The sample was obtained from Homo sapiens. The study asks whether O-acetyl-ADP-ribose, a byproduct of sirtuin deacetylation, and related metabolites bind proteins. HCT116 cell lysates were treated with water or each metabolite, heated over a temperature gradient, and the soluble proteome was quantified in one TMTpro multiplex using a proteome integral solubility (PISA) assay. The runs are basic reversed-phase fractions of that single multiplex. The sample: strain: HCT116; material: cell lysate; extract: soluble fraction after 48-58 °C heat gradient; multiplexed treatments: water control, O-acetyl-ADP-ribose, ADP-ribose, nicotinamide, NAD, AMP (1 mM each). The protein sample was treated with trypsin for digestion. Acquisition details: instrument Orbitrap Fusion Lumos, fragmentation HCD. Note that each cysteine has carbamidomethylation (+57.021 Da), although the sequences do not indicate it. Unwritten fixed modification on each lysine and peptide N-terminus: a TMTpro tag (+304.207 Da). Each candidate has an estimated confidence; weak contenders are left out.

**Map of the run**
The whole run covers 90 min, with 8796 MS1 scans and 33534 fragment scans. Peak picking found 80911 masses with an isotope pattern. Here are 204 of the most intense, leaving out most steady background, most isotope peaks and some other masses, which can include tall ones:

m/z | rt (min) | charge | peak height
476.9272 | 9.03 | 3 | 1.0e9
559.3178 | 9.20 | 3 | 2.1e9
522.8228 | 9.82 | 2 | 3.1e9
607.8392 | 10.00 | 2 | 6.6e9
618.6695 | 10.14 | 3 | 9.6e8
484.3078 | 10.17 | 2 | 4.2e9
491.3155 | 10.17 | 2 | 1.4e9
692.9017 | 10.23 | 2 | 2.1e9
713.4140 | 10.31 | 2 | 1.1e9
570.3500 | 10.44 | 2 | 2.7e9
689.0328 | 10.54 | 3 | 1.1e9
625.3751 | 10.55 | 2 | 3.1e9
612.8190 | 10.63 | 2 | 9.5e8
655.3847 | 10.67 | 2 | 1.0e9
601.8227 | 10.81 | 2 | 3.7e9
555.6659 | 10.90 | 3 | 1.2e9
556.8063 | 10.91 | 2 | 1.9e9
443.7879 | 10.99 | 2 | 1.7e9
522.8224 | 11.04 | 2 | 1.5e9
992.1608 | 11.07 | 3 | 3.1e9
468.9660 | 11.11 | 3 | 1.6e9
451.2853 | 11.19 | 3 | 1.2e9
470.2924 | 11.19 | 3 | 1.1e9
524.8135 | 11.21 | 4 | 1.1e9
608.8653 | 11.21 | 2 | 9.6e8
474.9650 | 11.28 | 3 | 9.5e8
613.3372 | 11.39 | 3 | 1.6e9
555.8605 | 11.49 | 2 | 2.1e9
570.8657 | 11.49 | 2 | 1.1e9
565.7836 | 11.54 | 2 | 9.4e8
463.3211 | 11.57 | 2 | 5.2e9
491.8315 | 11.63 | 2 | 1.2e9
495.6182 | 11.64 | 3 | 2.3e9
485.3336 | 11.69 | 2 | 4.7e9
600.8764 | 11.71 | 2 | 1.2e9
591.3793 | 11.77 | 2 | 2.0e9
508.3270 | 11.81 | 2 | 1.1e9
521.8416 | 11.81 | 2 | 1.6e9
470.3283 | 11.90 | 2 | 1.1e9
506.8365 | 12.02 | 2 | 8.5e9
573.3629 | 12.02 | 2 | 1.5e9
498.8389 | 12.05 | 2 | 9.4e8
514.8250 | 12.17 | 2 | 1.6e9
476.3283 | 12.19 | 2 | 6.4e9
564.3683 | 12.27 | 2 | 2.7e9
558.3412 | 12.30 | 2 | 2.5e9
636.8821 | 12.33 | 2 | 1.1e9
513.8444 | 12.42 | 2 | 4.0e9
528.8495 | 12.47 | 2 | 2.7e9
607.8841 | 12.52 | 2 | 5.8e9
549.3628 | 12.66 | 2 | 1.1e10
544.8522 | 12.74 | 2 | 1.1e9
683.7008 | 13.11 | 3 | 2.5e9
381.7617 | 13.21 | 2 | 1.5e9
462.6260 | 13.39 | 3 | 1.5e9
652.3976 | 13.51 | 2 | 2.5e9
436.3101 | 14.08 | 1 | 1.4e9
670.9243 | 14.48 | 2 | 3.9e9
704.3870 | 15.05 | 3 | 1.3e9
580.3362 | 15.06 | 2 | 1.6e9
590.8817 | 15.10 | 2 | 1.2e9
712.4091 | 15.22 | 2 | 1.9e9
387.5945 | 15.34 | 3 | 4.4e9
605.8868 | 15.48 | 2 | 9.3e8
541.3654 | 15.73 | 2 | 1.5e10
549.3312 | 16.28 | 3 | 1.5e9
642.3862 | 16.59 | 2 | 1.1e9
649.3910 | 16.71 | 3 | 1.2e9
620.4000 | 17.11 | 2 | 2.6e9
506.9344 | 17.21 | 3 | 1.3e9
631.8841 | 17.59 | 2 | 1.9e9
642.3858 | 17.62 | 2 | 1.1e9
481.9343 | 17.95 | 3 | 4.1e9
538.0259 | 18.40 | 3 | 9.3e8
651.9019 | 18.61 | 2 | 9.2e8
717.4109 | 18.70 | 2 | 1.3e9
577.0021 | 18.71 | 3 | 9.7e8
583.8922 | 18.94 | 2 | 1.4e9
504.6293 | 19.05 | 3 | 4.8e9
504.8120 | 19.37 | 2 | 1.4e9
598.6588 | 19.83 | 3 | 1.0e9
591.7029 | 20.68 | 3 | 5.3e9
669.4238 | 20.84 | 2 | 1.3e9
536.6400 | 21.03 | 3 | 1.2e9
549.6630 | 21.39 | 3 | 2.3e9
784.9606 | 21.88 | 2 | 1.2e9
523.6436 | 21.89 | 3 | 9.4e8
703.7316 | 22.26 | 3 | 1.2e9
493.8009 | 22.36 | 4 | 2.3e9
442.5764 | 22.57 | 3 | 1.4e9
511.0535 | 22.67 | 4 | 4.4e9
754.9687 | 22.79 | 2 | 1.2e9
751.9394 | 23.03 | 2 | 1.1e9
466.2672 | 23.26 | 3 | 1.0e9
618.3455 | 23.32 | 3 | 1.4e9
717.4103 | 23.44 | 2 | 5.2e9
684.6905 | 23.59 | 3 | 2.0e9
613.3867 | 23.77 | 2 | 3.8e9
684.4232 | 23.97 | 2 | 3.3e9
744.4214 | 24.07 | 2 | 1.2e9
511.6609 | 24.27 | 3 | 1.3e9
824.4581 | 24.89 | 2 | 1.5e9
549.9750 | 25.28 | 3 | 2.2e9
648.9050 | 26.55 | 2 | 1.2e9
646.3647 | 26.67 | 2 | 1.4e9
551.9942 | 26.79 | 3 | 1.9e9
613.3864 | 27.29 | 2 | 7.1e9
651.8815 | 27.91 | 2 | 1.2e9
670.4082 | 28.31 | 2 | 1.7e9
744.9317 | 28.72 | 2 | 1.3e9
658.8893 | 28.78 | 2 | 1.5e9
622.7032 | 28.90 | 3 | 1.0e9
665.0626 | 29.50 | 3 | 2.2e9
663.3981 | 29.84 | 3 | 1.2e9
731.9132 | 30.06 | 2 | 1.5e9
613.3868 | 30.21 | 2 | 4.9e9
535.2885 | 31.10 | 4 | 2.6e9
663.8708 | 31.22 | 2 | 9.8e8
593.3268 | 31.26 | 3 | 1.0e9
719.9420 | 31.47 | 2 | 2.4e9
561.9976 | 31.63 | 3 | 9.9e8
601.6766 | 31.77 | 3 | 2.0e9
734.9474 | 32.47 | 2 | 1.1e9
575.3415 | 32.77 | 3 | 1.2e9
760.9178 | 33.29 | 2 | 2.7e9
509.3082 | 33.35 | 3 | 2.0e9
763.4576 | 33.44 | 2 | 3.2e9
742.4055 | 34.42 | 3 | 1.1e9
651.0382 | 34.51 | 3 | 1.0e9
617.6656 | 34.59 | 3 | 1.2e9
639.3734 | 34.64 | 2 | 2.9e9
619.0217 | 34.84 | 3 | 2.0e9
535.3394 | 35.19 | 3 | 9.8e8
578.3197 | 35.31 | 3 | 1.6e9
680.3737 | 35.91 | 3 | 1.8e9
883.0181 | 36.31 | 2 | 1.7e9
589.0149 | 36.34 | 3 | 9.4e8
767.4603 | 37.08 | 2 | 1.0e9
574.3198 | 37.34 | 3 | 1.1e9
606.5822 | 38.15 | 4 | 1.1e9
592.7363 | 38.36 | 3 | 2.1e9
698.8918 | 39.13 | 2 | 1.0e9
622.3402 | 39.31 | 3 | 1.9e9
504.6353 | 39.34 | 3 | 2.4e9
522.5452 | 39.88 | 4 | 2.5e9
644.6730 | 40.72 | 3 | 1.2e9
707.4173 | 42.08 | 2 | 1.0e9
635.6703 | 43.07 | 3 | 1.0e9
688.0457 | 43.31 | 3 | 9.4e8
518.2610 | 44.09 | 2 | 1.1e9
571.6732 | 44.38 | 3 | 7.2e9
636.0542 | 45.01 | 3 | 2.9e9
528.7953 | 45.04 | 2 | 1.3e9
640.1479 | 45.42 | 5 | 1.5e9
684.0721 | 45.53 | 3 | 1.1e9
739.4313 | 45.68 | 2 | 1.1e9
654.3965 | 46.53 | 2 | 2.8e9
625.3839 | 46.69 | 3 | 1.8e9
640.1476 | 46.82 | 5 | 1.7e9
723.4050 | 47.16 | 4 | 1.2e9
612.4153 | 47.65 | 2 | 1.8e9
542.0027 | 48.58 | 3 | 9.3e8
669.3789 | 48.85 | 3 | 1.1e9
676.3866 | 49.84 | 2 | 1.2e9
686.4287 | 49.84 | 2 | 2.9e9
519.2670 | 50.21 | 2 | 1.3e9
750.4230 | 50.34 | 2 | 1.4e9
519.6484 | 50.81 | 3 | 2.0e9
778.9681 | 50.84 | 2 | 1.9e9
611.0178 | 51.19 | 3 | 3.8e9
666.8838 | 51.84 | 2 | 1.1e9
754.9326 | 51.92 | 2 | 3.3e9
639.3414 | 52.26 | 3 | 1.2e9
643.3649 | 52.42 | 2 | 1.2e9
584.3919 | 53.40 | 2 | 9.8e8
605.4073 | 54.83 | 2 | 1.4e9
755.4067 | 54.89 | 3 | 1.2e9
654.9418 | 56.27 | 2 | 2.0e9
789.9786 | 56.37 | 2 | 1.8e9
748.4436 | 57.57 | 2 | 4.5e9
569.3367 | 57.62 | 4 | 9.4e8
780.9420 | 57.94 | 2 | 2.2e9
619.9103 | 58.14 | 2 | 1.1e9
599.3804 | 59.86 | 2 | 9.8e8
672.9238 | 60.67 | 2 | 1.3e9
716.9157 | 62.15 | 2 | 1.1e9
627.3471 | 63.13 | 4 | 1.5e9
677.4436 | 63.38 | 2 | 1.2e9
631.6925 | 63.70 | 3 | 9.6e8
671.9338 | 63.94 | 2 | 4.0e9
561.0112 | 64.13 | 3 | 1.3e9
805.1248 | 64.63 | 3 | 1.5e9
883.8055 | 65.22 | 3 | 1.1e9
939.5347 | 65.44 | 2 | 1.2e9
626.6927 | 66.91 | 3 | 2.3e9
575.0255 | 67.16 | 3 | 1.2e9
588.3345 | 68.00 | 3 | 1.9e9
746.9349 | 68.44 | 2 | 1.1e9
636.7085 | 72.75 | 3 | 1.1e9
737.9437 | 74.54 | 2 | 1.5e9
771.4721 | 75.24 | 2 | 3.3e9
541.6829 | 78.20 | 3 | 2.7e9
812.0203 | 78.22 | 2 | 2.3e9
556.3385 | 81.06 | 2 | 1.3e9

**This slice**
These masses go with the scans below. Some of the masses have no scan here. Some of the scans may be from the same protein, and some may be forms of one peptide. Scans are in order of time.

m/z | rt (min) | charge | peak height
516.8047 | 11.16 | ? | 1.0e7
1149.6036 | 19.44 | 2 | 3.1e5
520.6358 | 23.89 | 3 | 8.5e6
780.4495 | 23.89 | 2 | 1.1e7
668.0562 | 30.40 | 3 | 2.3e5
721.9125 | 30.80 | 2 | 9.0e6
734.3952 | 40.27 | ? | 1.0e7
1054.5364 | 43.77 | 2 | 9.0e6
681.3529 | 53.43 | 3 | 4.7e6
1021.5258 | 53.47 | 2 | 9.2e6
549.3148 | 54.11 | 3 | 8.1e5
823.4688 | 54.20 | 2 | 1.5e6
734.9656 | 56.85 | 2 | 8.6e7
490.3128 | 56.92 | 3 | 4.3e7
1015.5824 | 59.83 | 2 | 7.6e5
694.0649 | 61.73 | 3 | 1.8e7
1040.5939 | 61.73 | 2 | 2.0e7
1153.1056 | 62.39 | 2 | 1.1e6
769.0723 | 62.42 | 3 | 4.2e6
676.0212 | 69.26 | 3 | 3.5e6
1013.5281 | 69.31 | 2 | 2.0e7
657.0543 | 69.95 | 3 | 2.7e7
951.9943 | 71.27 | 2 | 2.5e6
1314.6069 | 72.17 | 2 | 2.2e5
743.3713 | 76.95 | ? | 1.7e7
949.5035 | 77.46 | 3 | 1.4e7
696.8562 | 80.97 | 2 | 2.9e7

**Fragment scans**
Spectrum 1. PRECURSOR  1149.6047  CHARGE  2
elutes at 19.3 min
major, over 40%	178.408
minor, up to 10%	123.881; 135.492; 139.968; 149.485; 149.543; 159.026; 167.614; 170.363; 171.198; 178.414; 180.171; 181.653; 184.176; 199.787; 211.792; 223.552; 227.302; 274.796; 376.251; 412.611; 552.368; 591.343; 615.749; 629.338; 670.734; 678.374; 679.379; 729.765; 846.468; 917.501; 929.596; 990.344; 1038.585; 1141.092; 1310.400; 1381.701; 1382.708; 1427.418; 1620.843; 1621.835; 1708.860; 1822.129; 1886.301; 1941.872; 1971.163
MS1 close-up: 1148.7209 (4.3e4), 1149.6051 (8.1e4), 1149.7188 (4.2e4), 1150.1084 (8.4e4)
Peak labels:
629.338: y6
1381.701: y14
1620.843: y17 +PAA
376.251: b1 +A
591.343: b3 +QS
678.374: b4 +S
846.468: b6 +PA
917.501: b7 +A
1141.092: parent-NH3++
1382.708: y14 isotope
Putative peptide: AQSSPAAPASLSAPEPASQAR
Certainty: 0.90
Could also be: nothing close

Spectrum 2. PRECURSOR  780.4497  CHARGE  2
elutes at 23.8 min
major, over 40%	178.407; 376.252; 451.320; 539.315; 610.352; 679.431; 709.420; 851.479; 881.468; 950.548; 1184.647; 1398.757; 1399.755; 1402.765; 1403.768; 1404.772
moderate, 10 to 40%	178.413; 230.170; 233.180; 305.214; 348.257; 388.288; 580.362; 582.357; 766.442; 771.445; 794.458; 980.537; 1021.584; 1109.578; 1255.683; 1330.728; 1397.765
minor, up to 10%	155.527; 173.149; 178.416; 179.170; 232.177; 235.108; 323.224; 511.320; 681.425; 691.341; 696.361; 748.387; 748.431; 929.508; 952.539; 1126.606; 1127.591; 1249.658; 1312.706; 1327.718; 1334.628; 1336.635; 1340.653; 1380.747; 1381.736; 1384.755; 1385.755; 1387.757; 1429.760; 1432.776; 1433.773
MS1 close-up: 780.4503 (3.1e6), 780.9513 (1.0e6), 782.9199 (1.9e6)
Peak labels:
451.320: y1 +K
580.362: y2 +E
679.431: y3 +V
794.458: y4 +D
851.479: y5 +G
950.548: y6 +V
1021.584: y7 +A
1184.647: y8 +Y
376.252: b1 +A
539.315: b2 +Y
610.352: b3 +A
709.420: b4 +V
766.442: b5 +G
881.468: b6 +D
980.537: b7 +V
1109.578: b8 +E
748.431: b5-H2O
348.257: a1
511.320: a2
582.357: a3
681.425: a4
952.539: a7
771.445: parent-H2O++
235.108: internal YA
305.214: cleaved tag
Putative peptide: AYAVGDVEK
Certainty: 0.99
Could also be: nothing close

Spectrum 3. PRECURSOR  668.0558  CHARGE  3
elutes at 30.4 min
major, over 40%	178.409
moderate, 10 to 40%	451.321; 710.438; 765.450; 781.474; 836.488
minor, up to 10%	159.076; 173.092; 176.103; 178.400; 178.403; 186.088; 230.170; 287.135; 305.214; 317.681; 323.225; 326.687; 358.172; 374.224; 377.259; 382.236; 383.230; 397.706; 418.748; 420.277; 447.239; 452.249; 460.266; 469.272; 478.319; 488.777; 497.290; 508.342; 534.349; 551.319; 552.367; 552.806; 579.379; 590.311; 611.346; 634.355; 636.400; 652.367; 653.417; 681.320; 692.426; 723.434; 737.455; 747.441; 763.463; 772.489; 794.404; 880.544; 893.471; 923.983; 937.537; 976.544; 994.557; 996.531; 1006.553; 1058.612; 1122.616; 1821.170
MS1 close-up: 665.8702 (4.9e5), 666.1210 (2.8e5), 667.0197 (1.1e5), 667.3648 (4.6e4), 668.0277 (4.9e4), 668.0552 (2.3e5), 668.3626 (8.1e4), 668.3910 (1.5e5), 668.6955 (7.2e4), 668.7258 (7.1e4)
Peak labels:
451.321: y1 +K
552.367: y2 +T
653.417: y3 +T
710.438: y4 +G
781.474: y5 +A
880.544: y6 +V
452.249: b1 +M[+15.9949]
551.319: b2 +V
652.367: b3 +T
765.450: b4 +I
836.488: b5 +A
937.537: b6 +T
994.557: b7 +G
1122.616: b8 +Q
692.426: y4-H2O
763.463: y5-H2O
382.236: y5-H2O++
634.355: b3-H2O
747.441: b4-H2O
772.489: b5-CH4SO
976.544: b7-H2O
1058.612: b8-CH4SO
737.455: a4
287.135: internal TGQ
358.172: internal ATGQ
305.214: cleaved tag
Putative peptide: M[+15.9949]VTIATGQVAGTTK
Certainty: 0.99
Could also be: nothing close

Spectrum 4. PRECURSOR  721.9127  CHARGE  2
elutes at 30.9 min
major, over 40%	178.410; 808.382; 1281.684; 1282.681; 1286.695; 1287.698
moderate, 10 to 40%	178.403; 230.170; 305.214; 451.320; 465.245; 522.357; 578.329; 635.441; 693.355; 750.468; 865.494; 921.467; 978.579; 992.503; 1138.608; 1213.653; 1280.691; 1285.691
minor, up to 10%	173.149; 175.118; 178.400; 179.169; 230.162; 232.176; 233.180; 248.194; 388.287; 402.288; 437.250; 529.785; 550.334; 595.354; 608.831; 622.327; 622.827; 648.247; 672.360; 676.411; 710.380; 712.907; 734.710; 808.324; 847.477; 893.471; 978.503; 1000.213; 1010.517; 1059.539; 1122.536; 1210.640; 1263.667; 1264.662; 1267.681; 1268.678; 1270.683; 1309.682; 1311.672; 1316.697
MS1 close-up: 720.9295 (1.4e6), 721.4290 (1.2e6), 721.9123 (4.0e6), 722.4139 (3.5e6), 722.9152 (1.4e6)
Peak labels:
451.320: y1 +K
522.357: y2 +A
635.441: y3 +I
750.468: y4 +D
865.494: y5 +D
978.579: y6 +L
465.245: b1 +C
578.329: b2 +L
693.355: b3 +D
808.382: b4 +D
921.467: b5 +I
992.503: b6 +A
847.477: y5-H2O
437.250: a1
550.334: a2
893.471: a5
712.907: parent-H2O++
305.214: cleaved tag
Putative peptide: CLDDIAK
Certainty: 0.99
Could also be: nothing close

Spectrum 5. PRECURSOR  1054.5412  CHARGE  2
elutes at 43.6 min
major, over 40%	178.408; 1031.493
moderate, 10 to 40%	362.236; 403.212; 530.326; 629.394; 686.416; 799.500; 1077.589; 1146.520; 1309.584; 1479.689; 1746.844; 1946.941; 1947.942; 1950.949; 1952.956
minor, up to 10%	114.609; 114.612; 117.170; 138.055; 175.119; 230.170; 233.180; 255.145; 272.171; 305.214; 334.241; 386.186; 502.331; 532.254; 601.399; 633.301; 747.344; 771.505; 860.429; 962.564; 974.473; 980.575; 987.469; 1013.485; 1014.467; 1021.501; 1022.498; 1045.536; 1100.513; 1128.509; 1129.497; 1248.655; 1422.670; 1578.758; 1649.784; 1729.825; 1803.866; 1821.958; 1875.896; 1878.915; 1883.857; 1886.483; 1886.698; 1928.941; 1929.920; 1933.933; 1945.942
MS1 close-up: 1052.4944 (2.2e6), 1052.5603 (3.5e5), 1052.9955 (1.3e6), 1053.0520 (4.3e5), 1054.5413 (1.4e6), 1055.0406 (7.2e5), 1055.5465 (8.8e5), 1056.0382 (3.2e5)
Peak labels:
175.119: y1 +R
272.171: y2 +P
403.212: y3 +M
532.254: y4 +E
633.301: y5 +T
747.344: y6 +N
860.429: y7 +I
974.473: y8 +N
1479.689: y12
1578.758: y13 +V
530.326: b3 +PAG
629.394: b4 +V
1248.655: b9
255.145: y2-NH3
386.186: y3-NH3
502.331: a3
601.399: a4
1045.536: parent-H2O++
305.214: cleaved tag
Putative peptide: PAGVIYNDNINTEMPR
Certainty: 0.45
Could also be: PAVGIYNDNINTEMPR 0.25; none of these 0.30
The peaks leave doubt about the order of one residue pair.

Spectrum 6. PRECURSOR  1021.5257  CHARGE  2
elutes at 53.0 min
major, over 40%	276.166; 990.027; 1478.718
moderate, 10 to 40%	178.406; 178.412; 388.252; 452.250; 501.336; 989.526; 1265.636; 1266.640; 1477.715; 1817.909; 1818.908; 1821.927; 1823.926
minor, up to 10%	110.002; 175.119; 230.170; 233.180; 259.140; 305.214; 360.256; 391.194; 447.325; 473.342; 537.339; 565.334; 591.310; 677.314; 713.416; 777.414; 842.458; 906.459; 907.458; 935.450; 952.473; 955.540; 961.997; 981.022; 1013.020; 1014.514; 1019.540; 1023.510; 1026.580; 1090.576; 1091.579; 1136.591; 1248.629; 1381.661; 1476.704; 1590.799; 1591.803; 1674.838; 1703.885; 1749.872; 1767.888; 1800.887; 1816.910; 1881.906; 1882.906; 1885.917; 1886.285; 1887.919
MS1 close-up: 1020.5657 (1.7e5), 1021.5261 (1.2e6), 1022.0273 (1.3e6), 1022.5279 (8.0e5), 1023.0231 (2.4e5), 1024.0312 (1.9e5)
Peak labels:
175.119: y1 +R
276.166: y2 +T
391.194: y3 +D
591.310: y5 +SL
952.473: y8 +PTY
1023.510: y9 +A
1136.591: y10 +L
1265.636: y11 +E
1477.715: y13 +PD
1590.799: y14 +I
452.250: b1 +M[+15.9949]
565.334: b2 +I
777.414: b4 +PD
906.459: b5 +E
1019.540: b6 +L
1090.576: b7 +A
259.140: y2-NH3
935.450: y8-NH3
501.336: b2-CH4SO
713.416: b4-CH4SO
842.458: b5-CH4SO
955.540: b6-CH4SO
1026.580: b7-CH4SO
537.339: a2
989.526: parent-CH4SO++
1013.020: parent-NH3++
677.314: internal PTYSLD
305.214: cleaved tag
907.458: b5 isotope
1091.579: b7 isotope
Putative peptide: M[+15.9949]IPDELAPTYSLDTR
Certainty: 0.99
Could also be: nothing close

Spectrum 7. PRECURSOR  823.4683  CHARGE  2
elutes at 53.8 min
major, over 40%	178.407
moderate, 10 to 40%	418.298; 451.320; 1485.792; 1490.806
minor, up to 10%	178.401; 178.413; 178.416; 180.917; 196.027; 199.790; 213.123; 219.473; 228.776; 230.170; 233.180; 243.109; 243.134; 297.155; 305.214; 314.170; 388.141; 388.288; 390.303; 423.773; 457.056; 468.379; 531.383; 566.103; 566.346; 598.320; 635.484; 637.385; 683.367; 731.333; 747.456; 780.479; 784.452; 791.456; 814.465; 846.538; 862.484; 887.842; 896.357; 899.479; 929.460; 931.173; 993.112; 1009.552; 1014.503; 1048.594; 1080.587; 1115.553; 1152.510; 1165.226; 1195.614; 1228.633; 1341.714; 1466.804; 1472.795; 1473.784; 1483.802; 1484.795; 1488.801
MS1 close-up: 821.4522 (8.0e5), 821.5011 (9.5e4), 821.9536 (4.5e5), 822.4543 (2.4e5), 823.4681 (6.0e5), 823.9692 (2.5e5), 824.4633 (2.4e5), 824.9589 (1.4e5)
Peak labels:
451.320: y1 +K
566.346: y2 +D
637.385: y3 +A
784.452: y4 +F
899.479: y5 +D
1014.503: y6 +D
1115.553: y7 +T
1228.633: y8 +L
418.298: b1 +I
531.383: b2 +L
747.456: b4 +TD
862.484: b5 +D
1009.552: b6 +F
1080.587: b7 +A
1195.614: b8 +D
390.303: a1
814.465: parent-H2O++
305.214: cleaved tag
Putative peptide: ILTDDFADK
Certainty: 0.99
Could also be: nothing close

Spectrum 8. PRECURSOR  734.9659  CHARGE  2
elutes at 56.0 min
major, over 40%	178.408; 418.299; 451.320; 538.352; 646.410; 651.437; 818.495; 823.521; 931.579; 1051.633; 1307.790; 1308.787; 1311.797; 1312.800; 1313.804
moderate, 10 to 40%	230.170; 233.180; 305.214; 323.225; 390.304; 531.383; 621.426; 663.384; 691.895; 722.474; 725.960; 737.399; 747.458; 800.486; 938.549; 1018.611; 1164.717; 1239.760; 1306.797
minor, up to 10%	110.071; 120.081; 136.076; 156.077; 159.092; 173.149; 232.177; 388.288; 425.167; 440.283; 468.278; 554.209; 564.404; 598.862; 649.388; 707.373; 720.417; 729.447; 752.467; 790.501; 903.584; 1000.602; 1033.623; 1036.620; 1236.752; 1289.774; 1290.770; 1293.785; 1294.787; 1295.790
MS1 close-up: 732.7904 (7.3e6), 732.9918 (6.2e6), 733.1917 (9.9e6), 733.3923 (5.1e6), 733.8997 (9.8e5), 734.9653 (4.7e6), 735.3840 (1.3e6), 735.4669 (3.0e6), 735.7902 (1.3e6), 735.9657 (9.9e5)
Peak labels:
451.320: y1 +K
538.352: y2 +S
651.437: y3 +L
722.474: y4 +A
823.521: y5 +T
938.549: y6 +D
1051.633: y7 +L
418.299: b1 +I
531.383: b2 +L
646.410: b3 +D
747.458: b4 +T
818.495: b5 +A
931.579: b6 +L
1018.611: b7 +S
1033.623: y7-H2O
729.447: b4-H2O
800.486: b5-H2O
1000.602: b7-H2O
390.304: a1
790.501: a5
903.584: a6
725.960: parent-H2O++
305.214: cleaved tag
Putative peptide: ILDTALSK
Certainty: 0.99
Could also be: nothing close

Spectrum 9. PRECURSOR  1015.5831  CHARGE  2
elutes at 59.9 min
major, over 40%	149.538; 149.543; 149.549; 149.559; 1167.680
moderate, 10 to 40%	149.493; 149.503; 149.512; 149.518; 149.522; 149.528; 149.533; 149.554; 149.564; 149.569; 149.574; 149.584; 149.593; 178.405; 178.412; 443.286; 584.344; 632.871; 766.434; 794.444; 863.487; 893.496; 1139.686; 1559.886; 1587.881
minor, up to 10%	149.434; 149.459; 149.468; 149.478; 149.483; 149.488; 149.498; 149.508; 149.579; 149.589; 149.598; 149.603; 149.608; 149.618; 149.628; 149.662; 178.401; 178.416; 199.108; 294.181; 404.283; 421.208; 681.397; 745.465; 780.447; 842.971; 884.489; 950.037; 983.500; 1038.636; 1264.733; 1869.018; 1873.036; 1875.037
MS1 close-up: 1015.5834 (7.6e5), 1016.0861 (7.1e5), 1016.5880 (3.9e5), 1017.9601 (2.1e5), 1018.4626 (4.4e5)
Peak labels:
443.286: y4
766.434: y7 +PPE
863.487: y8 +P
404.283: b1 +V
745.465: b4 +GQR
1038.636: b7 +PPV
1167.680: b8 +E
584.344: b8++
1264.733: b9 +P
632.871: b9++
681.397: b10++ +P
1587.881: b12 +PE
794.444: b12++
842.971: b13++ +P
893.496: b14++ +T
950.037: b15++ +L
884.489: b14-H2O++
1139.686: a8
1559.886: a12
294.181: internal PPV
421.208: internal EPPP
Putative peptide: VGQRPPVEPPPEPTLL
Certainty: 0.99
Could also be: nothing close

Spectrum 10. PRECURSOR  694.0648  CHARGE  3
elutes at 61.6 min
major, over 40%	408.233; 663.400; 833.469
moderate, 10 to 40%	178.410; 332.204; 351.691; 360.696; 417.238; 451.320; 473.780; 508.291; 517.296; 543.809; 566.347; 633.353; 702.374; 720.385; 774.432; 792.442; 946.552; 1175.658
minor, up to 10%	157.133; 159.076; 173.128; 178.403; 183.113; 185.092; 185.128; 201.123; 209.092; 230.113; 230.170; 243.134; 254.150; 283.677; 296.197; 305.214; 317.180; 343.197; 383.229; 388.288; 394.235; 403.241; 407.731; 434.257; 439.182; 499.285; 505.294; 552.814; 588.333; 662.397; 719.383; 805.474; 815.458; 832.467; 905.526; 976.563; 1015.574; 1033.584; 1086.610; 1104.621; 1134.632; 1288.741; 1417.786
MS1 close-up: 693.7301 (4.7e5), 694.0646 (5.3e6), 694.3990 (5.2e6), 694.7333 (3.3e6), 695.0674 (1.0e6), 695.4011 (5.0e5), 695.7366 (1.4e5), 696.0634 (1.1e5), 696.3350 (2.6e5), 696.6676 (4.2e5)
Peak labels:
451.320: y1 +K
566.347: y2 +D
283.677: y2++
663.400: y3 +P
332.204: y3++
792.442: y4 +E
905.526: y5 +I
976.563: y6 +A
1134.632: y8 +SA
434.257: b1 +E
505.294: b2 +A
633.353: b3 +Q
720.385: b4 +S
833.469: b5 +L
946.552: b6 +I
1033.584: b7 +S
1104.621: b8 +A
1175.658: b9 +A
1288.741: b10 +I
1417.786: b11 +E
774.432: y4-H2O
702.374: b4-H2O
815.458: b5-H2O
1015.574: b7-H2O
1086.610: b8-H2O
805.474: a5
157.133: internal AI-CO
159.076: internal SA
173.128: internal SL-CO
183.113: internal SL-H2O
185.128: internal AI
201.123: internal SL
230.113: internal SAA
243.134: internal IE
343.197: internal ISAA
305.214: cleaved tag
Putative peptide: EAQSLISAAIEPDK
Certainty: 0.99
Could also be: nothing close

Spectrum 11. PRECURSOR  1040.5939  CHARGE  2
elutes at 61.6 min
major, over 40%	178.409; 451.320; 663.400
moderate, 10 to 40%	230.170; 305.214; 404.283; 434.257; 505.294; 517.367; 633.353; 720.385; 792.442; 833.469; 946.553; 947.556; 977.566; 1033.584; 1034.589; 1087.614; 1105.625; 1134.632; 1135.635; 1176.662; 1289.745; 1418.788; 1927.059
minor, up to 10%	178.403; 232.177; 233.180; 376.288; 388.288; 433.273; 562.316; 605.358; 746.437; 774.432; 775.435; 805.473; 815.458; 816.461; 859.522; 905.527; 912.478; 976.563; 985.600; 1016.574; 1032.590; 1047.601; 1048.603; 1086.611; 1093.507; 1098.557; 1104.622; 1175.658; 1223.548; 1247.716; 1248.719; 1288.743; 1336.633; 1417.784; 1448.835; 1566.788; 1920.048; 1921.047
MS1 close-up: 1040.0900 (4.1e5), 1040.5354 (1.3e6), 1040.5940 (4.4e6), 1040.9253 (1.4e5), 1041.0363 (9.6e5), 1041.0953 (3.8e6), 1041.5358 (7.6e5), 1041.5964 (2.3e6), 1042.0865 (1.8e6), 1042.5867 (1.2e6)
The same neutral mass as scan 10, in a different charge state and at about the same time. Shared peaks include that scan's b10, b11, y1, y3, y4, y5, y6 and y8.
Peak labels:
451.320: y1 +K
663.400: y3 +PD
792.442: y4 +E
905.527: y5 +I
976.563: y6 +A
1047.601: y7 +A
1134.632: y8 +S
1247.716: y9 +I
434.257: b1 +E
505.294: b2 +A
633.353: b3 +Q
720.385: b4 +S
833.469: b5 +L
946.553: b6 +I
1033.584: b7 +S
1104.622: b8 +A
1175.658: b9 +A
1288.743: b10 +I
1417.784: b11 +E
774.432: y4-H2O
815.458: b5-H2O
1086.611: b8-H2O
605.358: a3
805.473: a5
305.214: cleaved tag
977.566: y6 isotope
1034.589: b7 isotope
1105.625: b8 isotope
Putative peptide: EAQSLISAAIEPDK
Certainty: 0.99
Could also be: nothing close

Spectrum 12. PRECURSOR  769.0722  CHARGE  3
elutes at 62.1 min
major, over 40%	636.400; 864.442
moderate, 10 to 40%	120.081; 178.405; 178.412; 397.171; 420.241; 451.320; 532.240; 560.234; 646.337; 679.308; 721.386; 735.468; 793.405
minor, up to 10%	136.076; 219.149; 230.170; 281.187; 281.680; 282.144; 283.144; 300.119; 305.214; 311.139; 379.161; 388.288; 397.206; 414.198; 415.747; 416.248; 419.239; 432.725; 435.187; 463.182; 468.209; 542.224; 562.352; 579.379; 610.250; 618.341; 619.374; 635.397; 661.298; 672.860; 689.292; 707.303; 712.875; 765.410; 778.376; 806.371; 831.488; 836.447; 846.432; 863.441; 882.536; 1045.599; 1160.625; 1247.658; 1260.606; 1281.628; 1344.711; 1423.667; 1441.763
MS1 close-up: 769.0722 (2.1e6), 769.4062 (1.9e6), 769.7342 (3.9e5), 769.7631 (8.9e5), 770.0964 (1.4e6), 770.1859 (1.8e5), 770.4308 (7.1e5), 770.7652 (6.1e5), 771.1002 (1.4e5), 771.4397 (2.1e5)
Peak labels:
451.320: y1 +K
579.379: y2 +Q
636.400: y3 +G
735.468: y4 +V
882.536: y5 +F
1045.599: y6 +Y
1160.625: y7 +D
1247.658: y8 +S
1344.711: y9 +P
672.860: y9++
1441.763: y10 +P
721.386: y10++
420.241: b1 +D
646.337: b3 +PE
793.405: b4 +F
864.442: b5 +A
1260.606: b9
1423.667: b10 +Y
562.352: y2-NH3
281.680: y2-NH3++
619.374: y3-NH3
712.875: y10-NH3++
846.432: b5-H2O
618.341: a3
765.410: a4
836.447: a5
282.144: internal PPS
283.144: internal YF-CO
300.119: internal PSD
311.139: internal YF
397.171: internal PPSD
463.182: internal PSDY
560.234: internal PPSDY
610.250: internal PSDYF
707.303: internal PPSDYF
120.081: Imm-F
136.076: Imm-Y
305.214: cleaved tag
Putative peptide: DPEFAPPSDYFVGQK
Certainty: 0.99
Could also be: nothing close

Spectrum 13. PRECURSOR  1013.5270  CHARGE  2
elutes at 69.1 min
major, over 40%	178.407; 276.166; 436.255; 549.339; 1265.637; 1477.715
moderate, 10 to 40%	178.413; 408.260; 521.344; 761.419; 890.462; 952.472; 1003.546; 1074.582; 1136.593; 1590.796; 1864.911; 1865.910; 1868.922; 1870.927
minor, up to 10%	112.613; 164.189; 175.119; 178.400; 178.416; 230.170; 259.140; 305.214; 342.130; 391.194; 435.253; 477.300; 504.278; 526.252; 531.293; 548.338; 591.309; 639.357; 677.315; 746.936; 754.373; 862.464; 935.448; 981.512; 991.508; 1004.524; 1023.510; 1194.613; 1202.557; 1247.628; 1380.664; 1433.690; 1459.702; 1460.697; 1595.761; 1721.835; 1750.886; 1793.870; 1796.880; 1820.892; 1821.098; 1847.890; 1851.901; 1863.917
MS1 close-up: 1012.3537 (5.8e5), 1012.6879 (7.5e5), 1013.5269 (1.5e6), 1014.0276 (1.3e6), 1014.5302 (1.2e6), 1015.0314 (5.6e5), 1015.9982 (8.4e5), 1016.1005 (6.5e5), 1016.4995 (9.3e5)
Compared with scan 6, the neutral mass is about 16.00 Da lighter. Recurring here: that scan's y3, y5, y8, y9, y10, y11, y13 and y14. Shifted by that mass: scan 6's b1 to 436.255, b2 to 549.339, b4 to 761.419, b5 to 890.462, b6 to 1003.546.
Peak labels:
175.119: y1 +R
276.166: y2 +T
391.194: y3 +D
504.278: y4 +L
591.309: y5 +S
754.373: y6 +Y
952.472: y8 +PT
1023.510: y9 +A
1136.593: y10 +L
1265.637: y11 +E
1380.664: y12 +D
1477.715: y13 +P
1590.796: y14 +I
436.255: b1 +M
549.339: b2 +I
761.419: b4 +PD
890.462: b5 +E
1003.546: b6 +L
1074.582: b7 +A
1750.886: b13
259.140: y2-NH3
935.448: y8-NH3
1247.628: y11-H2O
1459.702: y13-H2O
1460.697: y13-NH3
408.260: a1
521.344: a2
862.464: a5
1004.524: parent-H2O++
342.130: internal PDE
526.252: internal PDELA
677.315: internal PTYSLD
305.214: cleaved tag
Putative peptide: MIPDELAPTYSLDTR
Certainty: 0.99
Could also be: nothing close

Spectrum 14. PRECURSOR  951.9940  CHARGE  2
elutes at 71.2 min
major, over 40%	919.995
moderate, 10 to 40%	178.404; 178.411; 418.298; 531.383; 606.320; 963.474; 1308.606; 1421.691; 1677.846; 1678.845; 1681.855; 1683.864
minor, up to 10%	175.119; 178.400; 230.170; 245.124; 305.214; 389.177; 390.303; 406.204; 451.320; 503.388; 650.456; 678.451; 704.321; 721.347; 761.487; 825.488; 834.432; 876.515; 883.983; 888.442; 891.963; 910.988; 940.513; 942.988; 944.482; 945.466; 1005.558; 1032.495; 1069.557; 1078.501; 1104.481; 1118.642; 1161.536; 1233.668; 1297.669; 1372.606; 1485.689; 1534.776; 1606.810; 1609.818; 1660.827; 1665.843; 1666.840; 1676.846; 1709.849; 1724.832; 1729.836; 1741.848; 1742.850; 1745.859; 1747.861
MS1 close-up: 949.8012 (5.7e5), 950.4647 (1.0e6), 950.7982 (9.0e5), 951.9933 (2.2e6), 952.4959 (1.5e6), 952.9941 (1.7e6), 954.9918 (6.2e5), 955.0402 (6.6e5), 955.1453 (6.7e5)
Peak labels:
175.119: y1 +R
406.204: y4 +GSS
606.320: y6 +SI
721.347: y7 +D
834.432: y8 +I
963.474: y9 +E
1078.501: y10 +D
1372.606: y12 +FM[+15.9949]
1485.689: y13 +I
418.298: b1 +I
531.383: b2 +I
678.451: b3 +F
825.488: b4 +M[+15.9949]
940.513: b5 +D
1069.557: b6 +E
1297.669: b8 +ID
245.124: y2-NH3
389.177: y4-NH3
704.321: y7-NH3
945.466: y9-H2O
1161.536: y11-CH4SO
1308.606: y12-CH4SO
1421.691: y13-CH4SO
761.487: b4-CH4SO
876.515: b5-CH4SO
1005.558: b6-CH4SO
1118.642: b7-CH4SO
1233.668: b8-CH4SO
390.303: a1
503.388: a2
650.456: a3
919.995: parent-CH4SO++
942.988: parent-H2O++
305.214: cleaved tag
Putative peptide: IIFM[+15.9949]DEIDSIGSSR
Certainty: 0.99
Could also be: nothing close

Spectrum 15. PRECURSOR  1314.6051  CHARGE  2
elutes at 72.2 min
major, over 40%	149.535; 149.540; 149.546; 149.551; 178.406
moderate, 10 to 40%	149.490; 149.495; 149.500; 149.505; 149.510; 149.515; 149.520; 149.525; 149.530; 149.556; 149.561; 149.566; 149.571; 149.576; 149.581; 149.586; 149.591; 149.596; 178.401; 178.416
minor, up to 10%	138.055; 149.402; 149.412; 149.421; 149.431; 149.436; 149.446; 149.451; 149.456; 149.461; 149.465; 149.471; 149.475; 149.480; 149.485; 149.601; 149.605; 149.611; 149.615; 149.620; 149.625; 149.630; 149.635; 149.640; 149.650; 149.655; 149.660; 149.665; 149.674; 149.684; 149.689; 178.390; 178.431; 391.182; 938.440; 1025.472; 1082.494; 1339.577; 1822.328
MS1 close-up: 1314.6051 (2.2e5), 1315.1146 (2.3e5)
Peak labels:
391.182: y4
938.440: b5
1025.472: b6 +S
1082.494: b7 +G
1339.577: b9 +PC
Putative peptide: NIDCMSGPCPFGEVQLQPSTS
Certainty: 0.45
Could also be: none of these 0.55

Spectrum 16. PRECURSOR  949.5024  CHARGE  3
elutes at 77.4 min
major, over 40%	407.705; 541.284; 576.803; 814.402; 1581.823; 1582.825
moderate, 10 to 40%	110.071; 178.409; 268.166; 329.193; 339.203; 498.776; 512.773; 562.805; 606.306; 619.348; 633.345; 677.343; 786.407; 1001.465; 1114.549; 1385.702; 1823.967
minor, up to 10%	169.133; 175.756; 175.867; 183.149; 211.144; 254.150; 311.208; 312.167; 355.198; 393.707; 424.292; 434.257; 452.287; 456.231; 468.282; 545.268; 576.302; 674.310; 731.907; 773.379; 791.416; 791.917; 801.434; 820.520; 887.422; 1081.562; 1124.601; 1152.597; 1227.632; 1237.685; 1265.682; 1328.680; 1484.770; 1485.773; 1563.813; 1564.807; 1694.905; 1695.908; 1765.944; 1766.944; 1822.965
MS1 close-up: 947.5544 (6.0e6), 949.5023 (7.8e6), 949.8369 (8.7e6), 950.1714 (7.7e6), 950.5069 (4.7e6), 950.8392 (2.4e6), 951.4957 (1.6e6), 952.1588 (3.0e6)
Peak labels:
329.193: y3 +PGR
545.268: y5 +SE
674.310: y6 +E
773.379: y7 +V
887.422: y8 +N
1001.465: y9 +N
1114.549: y10 +I
1227.632: y11 +L
1328.680: y12 +T
1385.702: y13 +G
1484.770: y14 +V
1581.823: y15 +P
791.416: y15++
1694.905: y16 +L
1765.944: y17 +A
1822.965: y18 +G
434.257: b1 +E
606.306: b3 +GD
677.343: b4 +A
814.402: b5 +H
407.705: b5++
456.231: b6++ +P
512.773: b7++ +L
1081.562: b8 +G
541.284: b8++
1152.597: b9 +A
576.803: b9++
1265.682: b10 +L
633.345: b10++
312.167: y3-NH3
1563.813: y15-H2O
1564.807: y15-NH3
801.434: b14-H2O++
786.407: a5
1124.601: a9
1237.685: a10
183.149: internal PL-CO
211.144: internal PL
254.150: internal PVG
268.166: internal PLG
339.203: internal PLGA
355.198: internal PVGT
452.287: internal PLGAL
468.282: internal PVGTL
110.071: Imm-H
791.917: y15++ isotope
1485.773: y14 isotope
1582.825: y15 isotope
1695.908: y16 isotope
1766.944: y17 isotope
1823.967: y18 isotope
Putative peptide: EGDAHPLGALPVGTLINNVESEPGR
Certainty: 0.99
Could also be: nothing close

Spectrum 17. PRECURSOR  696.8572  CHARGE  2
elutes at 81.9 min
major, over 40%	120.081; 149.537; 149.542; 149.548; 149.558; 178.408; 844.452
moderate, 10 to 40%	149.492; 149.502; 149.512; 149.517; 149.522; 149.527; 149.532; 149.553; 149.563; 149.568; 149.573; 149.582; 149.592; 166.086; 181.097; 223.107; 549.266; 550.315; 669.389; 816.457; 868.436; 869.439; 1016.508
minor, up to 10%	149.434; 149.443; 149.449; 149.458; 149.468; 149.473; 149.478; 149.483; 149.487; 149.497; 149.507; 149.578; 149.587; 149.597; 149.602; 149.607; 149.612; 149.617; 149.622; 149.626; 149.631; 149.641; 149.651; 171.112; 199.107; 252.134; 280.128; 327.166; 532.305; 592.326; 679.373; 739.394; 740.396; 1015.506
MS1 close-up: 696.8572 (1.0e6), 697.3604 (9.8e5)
Peak labels:
166.086: y1 +F
223.107: y2 +G
280.128: y3 +G
549.266: y6 +PTA
550.315: b3 +GTS
844.452: b5 +FF
532.305: b3-H2O
679.373: b4-H2O
816.457: a5
120.081: Imm-F
Putative peptide: GTSFFPTAGGF
Certainty: 0.45
Could also be: none of these 0.55

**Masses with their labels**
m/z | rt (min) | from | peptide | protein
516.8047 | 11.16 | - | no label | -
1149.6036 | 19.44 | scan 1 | AQSSPAAPASLSAPEPASQAR | HDAC7
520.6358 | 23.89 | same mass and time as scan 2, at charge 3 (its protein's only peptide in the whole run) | AYAVGDVEK | CDC23 (rests on one peptide)
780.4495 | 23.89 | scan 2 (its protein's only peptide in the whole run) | AYAVGDVEK | CDC23 (rests on one peptide)
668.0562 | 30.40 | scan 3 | M[+15.9949]VTIATGQVAGTTK | EML2
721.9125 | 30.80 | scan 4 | CLDDIAK | SETDB1
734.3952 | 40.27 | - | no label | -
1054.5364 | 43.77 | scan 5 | PAGVIYNDNINTEMPR (only a guess) | -
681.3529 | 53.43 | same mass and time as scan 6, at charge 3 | M[+15.9949]IPDELAPTYSLDTR | EML2
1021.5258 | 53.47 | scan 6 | M[+15.9949]IPDELAPTYSLDTR | EML2
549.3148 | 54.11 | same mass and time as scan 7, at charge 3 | ILTDDFADK | SETDB1
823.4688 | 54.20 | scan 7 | ILTDDFADK | SETDB1
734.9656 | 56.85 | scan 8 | ILDTALSK | HMBS
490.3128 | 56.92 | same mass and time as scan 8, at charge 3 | ILDTALSK | HMBS
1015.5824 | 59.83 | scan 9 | VGQRPPVEPPPEPTLL | HDAC7
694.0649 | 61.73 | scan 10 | EAQSLISAAIEPDK | SRSF11
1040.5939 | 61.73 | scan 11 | EAQSLISAAIEPDK | SRSF11
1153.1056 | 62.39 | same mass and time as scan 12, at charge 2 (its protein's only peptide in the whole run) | DPEFAPPSDYFVGQK | CCDC174 (rests on one peptide)
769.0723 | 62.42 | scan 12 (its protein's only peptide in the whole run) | DPEFAPPSDYFVGQK | CCDC174 (rests on one peptide)
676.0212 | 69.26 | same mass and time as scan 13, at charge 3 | MIPDELAPTYSLDTR | EML2
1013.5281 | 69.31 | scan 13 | MIPDELAPTYSLDTR | EML2
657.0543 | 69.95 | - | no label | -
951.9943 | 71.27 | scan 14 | IIFM[+15.9949]DEIDSIGSSR | PSMC5
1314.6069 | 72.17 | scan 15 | NIDCMSGPCPFGEVQLQPSTS (only a guess) | CDCP1, if the peptide is right
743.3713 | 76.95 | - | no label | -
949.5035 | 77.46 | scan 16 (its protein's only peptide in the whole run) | EGDAHPLGALPVGTLINNVESEPGR | MRPL2 (rests on one peptide)
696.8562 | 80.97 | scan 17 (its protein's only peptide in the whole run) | GTSFFPTAGGF (only a guess) | CLSPN, if the peptide is right (rests on one peptide)

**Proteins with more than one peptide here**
- Scans 1 and 9: 2 peptides of Histone deacetylase 7 (HDAC7, Q8WUI4). These scans cover residues 5-20 and 484-504 of its 952 residues.
- Scans 3, 6 and 13: 2 peptides of Echinoderm microtubule-associated protein-like 2 (EML2, O95834). These scans cover residues 33-47 and 117-130 of its 649 residues.
- Scans 4 and 7: 2 peptides of Histone-lysine N-methyltransferase SETDB1 (SETDB1, Q15047). These scans cover residues 819-825 and 836-844 of its 1291 residues.